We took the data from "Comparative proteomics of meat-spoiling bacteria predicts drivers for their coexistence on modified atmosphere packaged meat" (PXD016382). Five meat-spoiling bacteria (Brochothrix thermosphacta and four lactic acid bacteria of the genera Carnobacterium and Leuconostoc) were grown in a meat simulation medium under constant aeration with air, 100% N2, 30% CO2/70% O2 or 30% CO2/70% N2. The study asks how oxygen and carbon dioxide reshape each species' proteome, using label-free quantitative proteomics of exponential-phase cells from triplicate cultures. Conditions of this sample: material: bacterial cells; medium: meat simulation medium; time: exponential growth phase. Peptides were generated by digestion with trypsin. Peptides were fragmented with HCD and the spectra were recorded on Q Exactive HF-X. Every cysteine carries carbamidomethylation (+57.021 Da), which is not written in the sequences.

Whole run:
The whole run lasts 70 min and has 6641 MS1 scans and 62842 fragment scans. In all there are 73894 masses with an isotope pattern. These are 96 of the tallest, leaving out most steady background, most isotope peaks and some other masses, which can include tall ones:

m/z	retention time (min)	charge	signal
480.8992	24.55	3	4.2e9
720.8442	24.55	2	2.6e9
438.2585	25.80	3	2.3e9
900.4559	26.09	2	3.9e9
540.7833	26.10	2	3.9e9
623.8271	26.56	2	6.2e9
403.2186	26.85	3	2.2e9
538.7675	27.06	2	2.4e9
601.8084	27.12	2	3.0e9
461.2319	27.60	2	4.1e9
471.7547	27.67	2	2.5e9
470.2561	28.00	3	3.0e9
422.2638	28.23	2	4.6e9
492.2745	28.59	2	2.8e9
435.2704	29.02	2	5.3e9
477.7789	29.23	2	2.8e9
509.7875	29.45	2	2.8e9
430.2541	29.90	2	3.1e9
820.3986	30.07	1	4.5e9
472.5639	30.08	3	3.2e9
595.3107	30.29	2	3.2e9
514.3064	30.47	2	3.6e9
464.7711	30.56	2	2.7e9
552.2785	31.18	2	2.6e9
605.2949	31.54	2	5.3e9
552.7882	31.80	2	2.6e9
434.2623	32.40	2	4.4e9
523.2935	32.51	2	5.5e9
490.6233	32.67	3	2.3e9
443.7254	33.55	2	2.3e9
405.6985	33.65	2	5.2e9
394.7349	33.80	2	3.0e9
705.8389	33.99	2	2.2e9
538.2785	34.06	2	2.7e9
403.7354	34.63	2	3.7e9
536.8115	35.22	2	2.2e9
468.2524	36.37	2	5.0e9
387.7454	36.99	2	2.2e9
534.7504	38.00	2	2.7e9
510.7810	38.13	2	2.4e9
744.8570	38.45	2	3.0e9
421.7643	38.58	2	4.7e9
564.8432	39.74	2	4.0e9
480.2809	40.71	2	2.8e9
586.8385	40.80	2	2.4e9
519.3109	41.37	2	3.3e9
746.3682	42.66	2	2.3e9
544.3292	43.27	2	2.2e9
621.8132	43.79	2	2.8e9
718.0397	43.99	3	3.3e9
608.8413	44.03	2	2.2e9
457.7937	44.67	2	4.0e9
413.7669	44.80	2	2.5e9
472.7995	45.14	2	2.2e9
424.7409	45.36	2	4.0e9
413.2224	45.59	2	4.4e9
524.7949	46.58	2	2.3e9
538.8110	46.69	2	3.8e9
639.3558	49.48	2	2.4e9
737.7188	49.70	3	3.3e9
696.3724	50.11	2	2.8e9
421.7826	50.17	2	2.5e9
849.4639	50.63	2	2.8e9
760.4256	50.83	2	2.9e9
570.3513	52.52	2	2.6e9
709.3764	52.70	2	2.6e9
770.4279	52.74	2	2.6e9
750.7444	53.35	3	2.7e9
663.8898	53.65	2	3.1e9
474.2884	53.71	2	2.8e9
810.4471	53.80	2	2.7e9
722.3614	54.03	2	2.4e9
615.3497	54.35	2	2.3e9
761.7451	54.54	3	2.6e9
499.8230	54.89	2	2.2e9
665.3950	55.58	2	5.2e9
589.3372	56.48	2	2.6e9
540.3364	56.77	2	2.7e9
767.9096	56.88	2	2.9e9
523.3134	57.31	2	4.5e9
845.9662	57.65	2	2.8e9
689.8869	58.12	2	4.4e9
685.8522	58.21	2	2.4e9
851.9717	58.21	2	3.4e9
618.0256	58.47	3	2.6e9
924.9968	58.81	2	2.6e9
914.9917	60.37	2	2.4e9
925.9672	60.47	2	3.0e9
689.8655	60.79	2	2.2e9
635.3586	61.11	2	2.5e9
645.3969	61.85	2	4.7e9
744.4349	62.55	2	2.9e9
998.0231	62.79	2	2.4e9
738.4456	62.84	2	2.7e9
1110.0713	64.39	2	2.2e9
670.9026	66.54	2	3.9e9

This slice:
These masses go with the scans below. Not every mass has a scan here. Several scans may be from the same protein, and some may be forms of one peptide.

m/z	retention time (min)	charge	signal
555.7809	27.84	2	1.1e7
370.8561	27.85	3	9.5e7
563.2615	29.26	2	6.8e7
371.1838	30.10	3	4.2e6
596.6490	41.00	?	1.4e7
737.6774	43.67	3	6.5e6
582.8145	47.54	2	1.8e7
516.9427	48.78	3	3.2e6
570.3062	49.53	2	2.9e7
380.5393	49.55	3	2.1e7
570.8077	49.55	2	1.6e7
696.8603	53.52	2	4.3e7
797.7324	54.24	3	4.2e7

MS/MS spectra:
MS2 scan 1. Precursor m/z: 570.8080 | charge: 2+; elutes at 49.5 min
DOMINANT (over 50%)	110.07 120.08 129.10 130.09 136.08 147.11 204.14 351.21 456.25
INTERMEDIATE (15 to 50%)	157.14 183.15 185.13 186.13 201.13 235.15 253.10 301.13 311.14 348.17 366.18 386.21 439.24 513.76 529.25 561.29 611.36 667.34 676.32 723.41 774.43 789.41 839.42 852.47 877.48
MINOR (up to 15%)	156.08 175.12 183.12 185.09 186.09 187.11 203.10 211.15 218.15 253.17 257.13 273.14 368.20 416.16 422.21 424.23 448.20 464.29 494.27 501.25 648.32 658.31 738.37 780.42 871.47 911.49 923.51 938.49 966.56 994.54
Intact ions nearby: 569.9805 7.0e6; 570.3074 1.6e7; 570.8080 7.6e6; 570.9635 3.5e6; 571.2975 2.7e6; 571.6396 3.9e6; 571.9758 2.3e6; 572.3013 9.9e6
Peak labels:
y(1)-H2O 129.10
y(2) 204.14
imm(H) 110.07
imm(F) 120.08
y(7)++ 456.25
y(1) 147.11
y(3) 351.21
y(1)-NH3 130.09
imm(Y) 136.08
b(3) 366.18
y(6) 774.43
b(5) 676.32
y(5) 611.36
y(8)++ 513.76
y(2)-H2O 186.13
DH internal 253.10
a(2) 201.13
b(4) 529.25
HY internal 301.13
HYFI internal 561.29
b(6) 789.41
b(3)-H2O 348.17
YF internal 311.14
y(4) 464.29
HYF internal 448.20
YFI internal 424.23
HY-CO internal 273.14
DHY internal 416.16
b(5)-H2O 658.31
y(7) 911.49
a(5) 648.32
a(4) 501.25
y(2)-NH3 187.11
Best match: LDHYFIFGK with an M+1 precursor [very strong, 99%]
Protein: Putative tRNA (cytidine(34)-2'-O)-methyltransferase (trmL, A0AAW9JU28)

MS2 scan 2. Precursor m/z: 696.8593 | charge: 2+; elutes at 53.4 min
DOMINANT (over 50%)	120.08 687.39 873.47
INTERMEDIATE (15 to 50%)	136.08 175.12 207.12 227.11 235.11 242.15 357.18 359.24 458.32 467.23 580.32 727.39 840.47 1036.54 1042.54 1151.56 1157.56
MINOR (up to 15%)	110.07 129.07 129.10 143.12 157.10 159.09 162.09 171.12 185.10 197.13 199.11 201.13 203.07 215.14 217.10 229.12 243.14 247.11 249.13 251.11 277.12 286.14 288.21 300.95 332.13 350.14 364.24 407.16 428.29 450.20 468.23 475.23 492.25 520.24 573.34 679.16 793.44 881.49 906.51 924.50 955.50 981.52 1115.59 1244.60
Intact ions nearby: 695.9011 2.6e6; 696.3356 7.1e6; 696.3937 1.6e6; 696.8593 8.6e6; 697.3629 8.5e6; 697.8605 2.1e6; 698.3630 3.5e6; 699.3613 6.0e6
Peak labels:
y(7) 873.47
y(6) 687.39
y(1) 175.12
y(8) 1036.54
y(9) 1151.56
b(4) 357.18
imm(Y) 136.08
y(4) 458.32
y(3) 359.24
b(3) 242.15
GLD internal 286.14
y(5) 573.34
LD internal 229.12
imm(W) 159.09
y(2) 288.21
a(5) 492.25
b(2) 129.07
b(5) 520.24
GL internal 171.12
GL-CO internal 143.12
LD-CO internal 201.13
Best match: AGLDYWNDVAIR [very strong, 99%]
Protein: Putative tRNA (cytidine(34)-2'-O)-methyltransferase (trmL, A0AAW9JU28)

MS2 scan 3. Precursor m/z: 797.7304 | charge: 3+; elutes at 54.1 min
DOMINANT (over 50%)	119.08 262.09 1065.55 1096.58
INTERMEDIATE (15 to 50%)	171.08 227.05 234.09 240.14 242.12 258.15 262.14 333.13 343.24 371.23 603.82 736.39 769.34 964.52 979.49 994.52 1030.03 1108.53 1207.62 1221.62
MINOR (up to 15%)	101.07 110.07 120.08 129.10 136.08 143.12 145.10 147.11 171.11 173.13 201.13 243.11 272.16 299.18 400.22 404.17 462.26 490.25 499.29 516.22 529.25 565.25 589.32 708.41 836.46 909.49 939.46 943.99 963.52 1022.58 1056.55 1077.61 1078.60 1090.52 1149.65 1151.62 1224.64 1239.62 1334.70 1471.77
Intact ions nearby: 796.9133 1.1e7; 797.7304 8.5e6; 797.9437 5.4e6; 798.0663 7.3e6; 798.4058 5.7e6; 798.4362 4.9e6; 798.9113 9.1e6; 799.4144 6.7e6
Peak labels:
b(2) 262.09
y(20)++ 1065.55
y(9) 979.49
b(3) 333.13
y(19)++ 1030.03
y(11) 1221.62
y(2) 262.14
y(18)++ 994.52
a(2) 234.09
y(13)++ 736.39
y(10) 1108.53
y(7) 769.34
y(5) 565.25
y(12) 1334.70
imm(H) 110.07
y(1) 147.11
LG-CO internal 143.12
b(4) 404.17
y(13) 1471.77
y(17)++ 943.99
LG internal 171.11
b(10)++ 529.25
y(1)-H2O 129.10
y(9)++ 490.25
y(20)-H2O++ 1056.55
imm(F) 120.08
y(10)-H2O 1090.52
Best match: TCAATNSTLHLIEPLGFSTDDK [very strong, 99%]
Protein: Putative tRNA (cytidine(34)-2'-O)-methyltransferase (trmL, A0AAW9JU28)

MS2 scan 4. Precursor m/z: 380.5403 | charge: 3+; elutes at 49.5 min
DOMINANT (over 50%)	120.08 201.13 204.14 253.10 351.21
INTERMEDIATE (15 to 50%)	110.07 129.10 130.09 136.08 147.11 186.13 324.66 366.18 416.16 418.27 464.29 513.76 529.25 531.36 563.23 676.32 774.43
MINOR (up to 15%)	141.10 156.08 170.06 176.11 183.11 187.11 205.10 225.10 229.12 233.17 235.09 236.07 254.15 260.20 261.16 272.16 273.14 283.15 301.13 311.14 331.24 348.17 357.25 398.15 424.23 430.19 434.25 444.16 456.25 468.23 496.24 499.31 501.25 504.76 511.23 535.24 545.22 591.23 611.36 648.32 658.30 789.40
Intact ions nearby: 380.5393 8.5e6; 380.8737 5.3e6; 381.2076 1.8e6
Peak labels:
y(3) 351.21
y(2) 204.14
imm(F) 120.08
a(2) 201.13
DH internal 253.10
y(1)-H2O 129.10
y(1) 147.11
b(5) 676.32
imm(Y) 136.08
b(3) 366.18
y(1)-NH3 130.09
imm(H) 110.07
DHY internal 416.16
b(4) 529.25
y(2)-H2O 186.13
y(8)++ 513.76
y(6) 774.43
y(4) 464.29
DHYF internal 563.23
a(5) 648.32
b(2) 229.12
a(4) 501.25
DH-CO internal 225.10
y(7)++ 456.25
FI-CO internal 233.17
y(5) 611.36
YF internal 311.14
y(2)-NH3 187.11
y(8)-H2O++ 504.76
y(3)++ 176.11
b(3)-H2O 348.17
HY internal 301.13
FI internal 261.16
YF-CO internal 283.15
b(5)-H2O 658.30
HY-CO internal 273.14
b(4)-H2O 511.23
b(6) 789.40
FG internal 205.10
YFI internal 424.23
Best match: LDHYFIFGK [very strong, 99%]
Protein: Putative tRNA (cytidine(34)-2'-O)-methyltransferase (trmL, A0AAW9JU28)

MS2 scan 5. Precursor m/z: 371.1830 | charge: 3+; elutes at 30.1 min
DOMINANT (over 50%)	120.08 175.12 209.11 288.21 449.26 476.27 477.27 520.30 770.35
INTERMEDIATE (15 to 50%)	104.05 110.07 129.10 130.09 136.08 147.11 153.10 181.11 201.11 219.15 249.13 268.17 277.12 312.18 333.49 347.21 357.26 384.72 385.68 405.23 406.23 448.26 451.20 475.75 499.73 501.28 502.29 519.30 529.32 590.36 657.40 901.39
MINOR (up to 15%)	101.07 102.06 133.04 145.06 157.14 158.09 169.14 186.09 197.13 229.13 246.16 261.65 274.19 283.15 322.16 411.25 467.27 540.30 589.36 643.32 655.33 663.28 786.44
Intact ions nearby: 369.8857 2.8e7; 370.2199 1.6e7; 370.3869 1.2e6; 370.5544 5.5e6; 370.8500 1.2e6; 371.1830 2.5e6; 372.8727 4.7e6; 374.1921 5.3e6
Peak labels:
y(1) 175.12
y(6) 770.35
imm(H) 110.07
y(8)+++ 333.49
y(7) 901.39
y(7)++ 451.20
y(6)++ 385.68
y(8)++ 499.73
imm(M) 104.05
y(4)-H2O++ 261.65
y(4) 540.30
imm(E) 102.06
y(1)-NH3 158.09
y(5) 655.33
y(2) 274.19
y(3) 411.25
Best match: IPMN[Deamidated]DEHVR [very strong, 99%]
Protein: Putative tRNA (cytidine(34)-2'-O)-methyltransferase (trmL, A0AAW9JU28)

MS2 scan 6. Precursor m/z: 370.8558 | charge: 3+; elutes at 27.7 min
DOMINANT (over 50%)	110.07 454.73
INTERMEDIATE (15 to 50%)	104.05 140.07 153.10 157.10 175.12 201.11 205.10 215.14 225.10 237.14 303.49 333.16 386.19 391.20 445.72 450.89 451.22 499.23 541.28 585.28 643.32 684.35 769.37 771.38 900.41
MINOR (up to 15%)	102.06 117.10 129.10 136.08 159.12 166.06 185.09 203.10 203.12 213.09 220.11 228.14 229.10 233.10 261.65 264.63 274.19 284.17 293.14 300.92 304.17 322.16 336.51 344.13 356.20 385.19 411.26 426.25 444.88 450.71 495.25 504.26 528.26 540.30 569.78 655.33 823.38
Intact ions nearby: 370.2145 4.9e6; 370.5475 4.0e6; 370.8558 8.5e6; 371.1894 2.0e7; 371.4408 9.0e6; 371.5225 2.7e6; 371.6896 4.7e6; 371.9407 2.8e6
Relative to scan 5, this peptide measures about 0.98 Da lighter. Recurring here: that scan's y(1), y(2) and y(4). Shifted by that mass, divided by the ion's charge: that scan's y(6) to 769.37, y(6)++ to 385.19, y(7) to 900.41, y(7)++ to 450.71, y(8)++ to 499.23.
Peak labels:
imm(H) 110.07
y(8)+++ 333.16
y(1) 175.12
y(6) 769.37
imm(M) 104.05
y(7) 900.41
y(8)++ 499.23
y(7)++ 450.71
imm(E) 102.06
y(4) 540.30
y(2) 274.19
y(6)++ 385.19
y(4)-H2O++ 261.65
Best match: IPMNDEHVR [very strong, 99%]
Protein: Putative tRNA (cytidine(34)-2'-O)-methyltransferase (trmL, A0AAW9JU28)

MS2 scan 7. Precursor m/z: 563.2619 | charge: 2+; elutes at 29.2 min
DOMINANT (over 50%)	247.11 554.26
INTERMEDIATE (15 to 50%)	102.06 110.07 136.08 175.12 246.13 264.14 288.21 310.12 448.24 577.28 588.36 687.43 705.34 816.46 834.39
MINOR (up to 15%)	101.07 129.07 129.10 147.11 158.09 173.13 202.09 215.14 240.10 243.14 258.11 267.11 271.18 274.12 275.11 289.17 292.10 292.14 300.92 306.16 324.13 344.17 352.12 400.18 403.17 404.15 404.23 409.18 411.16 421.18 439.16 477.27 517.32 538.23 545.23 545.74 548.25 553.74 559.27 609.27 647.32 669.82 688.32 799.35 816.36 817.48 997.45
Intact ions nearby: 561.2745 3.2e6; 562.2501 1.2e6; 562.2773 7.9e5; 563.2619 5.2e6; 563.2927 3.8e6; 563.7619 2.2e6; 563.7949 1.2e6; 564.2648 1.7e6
Peak labels:
prec-H2O++ 554.26
y(6) 834.39
y(4) 577.28
y(5) 705.34
y(1) 175.12
y(3) 448.24
y(2) 288.21
a(2) 264.14
imm(E) 102.06
imm(Y) 136.08
b(2)-NH3 275.11
b(2)-H2O 274.12
y(5)-NH3 688.32
a(1) 101.07
y(7) 997.45
b(3)-NH3 404.15
EQ-H2O internal 240.10
b(3)-H2O 403.17
y(5)-H2O++ 344.17
EQ internal 258.11
b(3) 421.18
y(4)-H2O 559.27
y(6)-NH3++ 409.18
y(1)-NH3 158.09
y(2)-NH3 271.18
Best match: QYEQECLR [very strong, 99%]
Protein: Putative tRNA (cytidine(34)-2'-O)-methyltransferase (trmL, A0AAW9JU28)

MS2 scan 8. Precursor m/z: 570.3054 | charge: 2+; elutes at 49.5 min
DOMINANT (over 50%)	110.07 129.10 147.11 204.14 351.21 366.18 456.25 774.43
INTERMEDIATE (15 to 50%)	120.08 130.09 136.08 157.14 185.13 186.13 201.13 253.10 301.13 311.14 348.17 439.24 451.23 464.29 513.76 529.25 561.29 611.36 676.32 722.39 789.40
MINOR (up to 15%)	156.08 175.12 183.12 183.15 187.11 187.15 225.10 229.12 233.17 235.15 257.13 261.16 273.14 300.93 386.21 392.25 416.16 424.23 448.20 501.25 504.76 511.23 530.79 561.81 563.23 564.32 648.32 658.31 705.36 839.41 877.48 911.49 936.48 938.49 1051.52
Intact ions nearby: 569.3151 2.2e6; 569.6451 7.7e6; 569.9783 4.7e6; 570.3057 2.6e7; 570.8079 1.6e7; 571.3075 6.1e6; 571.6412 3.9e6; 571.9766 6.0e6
Same neutral mass as scan 4, in a different charge state and at about the same time. Recurring here: scan 4's y(1), y(2), y(3), y(4), y(5), y(6), y(7)++ and y(8)++.
Peak labels:
y(7)++ 456.25
y(1)-H2O 129.10
y(2) 204.14
imm(H) 110.07
y(3) 351.21
b(3) 366.18
y(6) 774.43
y(1) 147.11
imm(F) 120.08
b(5) 676.32
y(1)-NH3 130.09
y(8)++ 513.76
y(5) 611.36
prec-H2O++ 561.29
b(6) 789.40
DH internal 253.10
imm(Y) 136.08
y(2)-H2O 186.13
b(4) 529.25
HY internal 301.13
b(3)-H2O 348.17
y(4) 464.29
a(2) 201.13
YF internal 311.14
y(7) 911.49
a(4) 501.25
DHY internal 416.16
DHYF internal 563.23
HY-CO internal 273.14
HYF internal 448.20
b(7) 936.48
a(5) 648.32
b(5)-H2O 658.31
YFI internal 424.23
FI internal 261.16
y(2)-NH3 187.11
b(4)-H2O 511.23
FI-CO internal 233.17
b(2) 229.12
y(8)-H2O++ 504.76
DH-CO internal 225.10
Best match: LDHYFIFGK [very strong, 99%]
Protein: Putative tRNA (cytidine(34)-2'-O)-methyltransferase (trmL, A0AAW9JU28)
Likely interfering peptide: LAITEKDDVGTLFER, 3+, precursor 569.65. Ions: y(1) 175.12, b(2) 185.13, y(3) 451.23, y(4) 564.32, y(6) 722.39, y(9) 1051.52

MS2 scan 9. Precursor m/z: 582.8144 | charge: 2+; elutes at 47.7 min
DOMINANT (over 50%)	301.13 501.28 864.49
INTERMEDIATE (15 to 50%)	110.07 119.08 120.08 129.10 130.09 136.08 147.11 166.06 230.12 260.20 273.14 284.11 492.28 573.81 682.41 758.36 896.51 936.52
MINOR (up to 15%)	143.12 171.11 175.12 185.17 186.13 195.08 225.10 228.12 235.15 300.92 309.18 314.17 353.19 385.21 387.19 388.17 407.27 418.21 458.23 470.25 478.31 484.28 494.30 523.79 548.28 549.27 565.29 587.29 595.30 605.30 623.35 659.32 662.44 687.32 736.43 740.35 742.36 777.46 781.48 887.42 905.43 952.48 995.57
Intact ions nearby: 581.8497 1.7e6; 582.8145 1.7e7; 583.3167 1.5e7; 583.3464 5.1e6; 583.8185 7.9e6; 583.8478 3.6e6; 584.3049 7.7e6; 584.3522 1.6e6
Peak labels:
b(2) 301.13
y(8) 864.49
y(9)++ 501.28
y(1) 147.11
a(2) 273.14
imm(H) 110.07
imm(F) 120.08
y(9)-H2O++ 492.28
y(2) 260.20
y(1)-H2O 129.10
imm(Y) 136.08
y(1)-NH3 130.09
b(7) 758.36
prec-H2O++ 573.81
y(3) 407.27
b(8) 905.43
y(7) 777.46
y(6) 662.44
y(4) 478.31
b(6) 687.32
b(3) 388.17
b(7)-H2O 740.35
b(8)-H2O 887.42
HS internal 225.10
SDLA internal 387.19
Best match: YHSDLAAFLK [very strong, 99%]
Protein: Putative tRNA (cytidine(34)-2'-O)-methyltransferase (trmL, A0AAW9JU28)
Likely interfering peptide: GLVDVVIGTHR, 2+, precursor 583.35. Ions: b(2) 171.11, y(1) 175.12, b(4) 385.21, y(4) 470.25, b(5) 484.28, y(6) 682.41, y(7) 781.48, y(8) 896.51

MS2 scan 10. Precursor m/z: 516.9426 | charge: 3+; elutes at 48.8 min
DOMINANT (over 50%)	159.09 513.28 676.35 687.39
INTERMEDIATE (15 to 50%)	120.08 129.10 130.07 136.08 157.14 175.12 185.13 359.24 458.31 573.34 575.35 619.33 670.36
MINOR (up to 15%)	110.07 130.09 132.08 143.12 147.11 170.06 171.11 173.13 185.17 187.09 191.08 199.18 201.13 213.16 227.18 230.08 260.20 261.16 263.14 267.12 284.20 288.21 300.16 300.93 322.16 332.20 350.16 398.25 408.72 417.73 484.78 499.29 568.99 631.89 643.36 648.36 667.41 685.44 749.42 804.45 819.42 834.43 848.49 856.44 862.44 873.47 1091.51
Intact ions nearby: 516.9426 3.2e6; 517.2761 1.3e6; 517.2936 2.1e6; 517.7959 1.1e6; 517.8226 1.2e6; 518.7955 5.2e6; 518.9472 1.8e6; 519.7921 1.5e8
Compared with scan 2, the neutral mass is about 156.10 Da heavier. Shared peaks include scan 2's y(1), y(2), y(3), y(4), y(5), y(6) and y(7). Moved by the same mass: scan 2's b(3) to 398.25 (b(4) here), b(4) to 513.28 (b(5) here), b(5) to 676.35 (b(6) here).
Peak labels:
imm(W) 159.09
b(5) 513.28
b(6) 676.35
y(6) 687.39
imm(Y) 136.08
y(3) 359.24
y(4) 458.31
y(5) 573.34
y(1) 175.12
AI-CO internal 157.14
AI internal 185.13
y(6)-NH3 670.36
y(2) 288.21
GL internal 171.11
GL-CO internal 143.12
b(7) 862.44
a(6) 648.36
y(7)-NH3 856.44
b(4) 398.25
YW-CO internal 322.16
y(7) 873.47
YW internal 350.16
a(7) 834.43
b(9) 1091.51
ND internal 230.08
VAI internal 284.20
Best match: RAGLDYWNDVAIR [very strong, 99%]
Protein: Putative tRNA (cytidine(34)-2'-O)-methyltransferase (trmL, A0AAW9JU28)

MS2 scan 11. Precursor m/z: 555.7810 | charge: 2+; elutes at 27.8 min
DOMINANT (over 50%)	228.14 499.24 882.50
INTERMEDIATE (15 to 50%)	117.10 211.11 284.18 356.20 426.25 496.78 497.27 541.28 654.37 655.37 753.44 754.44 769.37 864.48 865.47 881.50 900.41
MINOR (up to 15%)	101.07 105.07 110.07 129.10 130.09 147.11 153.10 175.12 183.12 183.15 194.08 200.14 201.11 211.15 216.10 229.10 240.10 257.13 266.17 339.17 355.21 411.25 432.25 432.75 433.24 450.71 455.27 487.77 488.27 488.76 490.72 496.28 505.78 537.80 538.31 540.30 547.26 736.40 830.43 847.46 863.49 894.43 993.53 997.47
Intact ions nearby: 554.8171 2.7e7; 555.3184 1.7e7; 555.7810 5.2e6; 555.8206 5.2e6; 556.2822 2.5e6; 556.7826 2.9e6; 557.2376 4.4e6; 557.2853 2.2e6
Same neutral mass as scan 6, at another charge and at about the same time. Shared peaks include that scan's y(1), y(4), y(6), y(7), y(7)++ and y(8)++.
Peak labels:
y(8)++ 499.24
y(6) 769.37
y(7) 900.41
y(8) 997.47
imm(H) 110.07
y(4) 540.30
y(1) 175.12
a(2) 183.15
b(2) 211.15
y(7)++ 450.71
y(8)-NH3++ 490.72
y(3) 411.25
prec-NH3++ 547.26
Best match: IPMNDEHVR [very strong, 99%]
Protein: Putative tRNA (cytidine(34)-2'-O)-methyltransferase (trmL, A0AAW9JU28)
Likely interfering peptide: VQQVLDAAHK, 2+, precursor 554.82. Ions: y(1) 147.11, b(2) 228.14, y(2) 284.18, y(3) 355.21, b(3) 356.20, y(4) 426.25, b(4) 455.27, y(5) 541.28, y(6) 654.37, y(7) 753.44, y(8) 881.50

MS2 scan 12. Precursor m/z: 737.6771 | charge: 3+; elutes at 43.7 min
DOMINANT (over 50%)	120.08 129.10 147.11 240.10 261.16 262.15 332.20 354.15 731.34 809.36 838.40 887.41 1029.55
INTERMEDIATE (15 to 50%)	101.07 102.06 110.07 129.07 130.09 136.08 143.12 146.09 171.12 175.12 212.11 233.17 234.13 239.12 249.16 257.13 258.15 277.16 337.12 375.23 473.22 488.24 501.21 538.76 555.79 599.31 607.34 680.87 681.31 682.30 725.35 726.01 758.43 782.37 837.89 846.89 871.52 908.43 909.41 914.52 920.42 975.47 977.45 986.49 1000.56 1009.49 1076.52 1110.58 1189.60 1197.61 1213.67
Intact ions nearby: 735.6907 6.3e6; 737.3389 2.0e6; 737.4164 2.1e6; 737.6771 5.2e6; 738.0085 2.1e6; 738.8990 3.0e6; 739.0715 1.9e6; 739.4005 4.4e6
Peak labels:
prec-H2O+++ 731.34
b(3)-NH3 354.15
b(2)-NH3 240.10
y(1) 147.11
imm(F) 120.08
y(7) 838.40
y(1)-H2O 129.10
y(2) 262.15
y(14)++ 846.89
imm(E) 102.06
y(13)++ 782.37
y(3) 375.23
a(1) 101.07
y(12)++ 725.35
y(9) 1076.52
y(1)-NH3 130.09
imm(Y) 136.08
imm(H) 110.07
y(8) 975.47
b(2)-H2O 239.12
y(8)++ 488.24
y(16)++ 977.45
b(2) 257.13
y(14)-H2O++ 837.89
y(10) 1189.60
y(9)++ 538.76
y(15)++ 920.42
b(4)-NH3 501.21
Best match: QQNFENMELTHNYGEIDK with an M+1 precursor [very strong, 99%]
Protein: Putative tRNA (cytidine(34)-2'-O)-methyltransferase (trmL, A0AAW9JU28)

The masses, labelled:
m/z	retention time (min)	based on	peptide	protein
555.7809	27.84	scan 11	IPMNDEHVR	trmL
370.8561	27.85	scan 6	IPMNDEHVR	trmL
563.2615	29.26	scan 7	QYEQECLR	trmL
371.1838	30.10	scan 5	IPMN[Deamidated]DEHVR	trmL
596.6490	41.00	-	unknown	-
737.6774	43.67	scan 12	QQNFENMELTHNYGEIDK with an M+1 precursor	trmL
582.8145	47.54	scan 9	YHSDLAAFLK	trmL
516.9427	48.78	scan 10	RAGLDYWNDVAIR	trmL
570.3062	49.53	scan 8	LDHYFIFGK	trmL
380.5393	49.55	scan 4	LDHYFIFGK	trmL
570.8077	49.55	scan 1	LDHYFIFGK with an M+1 precursor	trmL
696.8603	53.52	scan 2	AGLDYWNDVAIR	trmL
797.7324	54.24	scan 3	TCAATNSTLHLIEPLGFSTDDK	trmL

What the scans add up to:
- Scans 1, 2, 3, 4, 5, 6, 7, 8, 9, 10, 11 and 12: 8 peptides of Putative tRNA (cytidine(34)-2'-O)-methyltransferase (trmL, A0AAW9JU28). These scans cover residues 22-43, 47-69, 97-105, 117-133 and 151-168 of its 170 residues.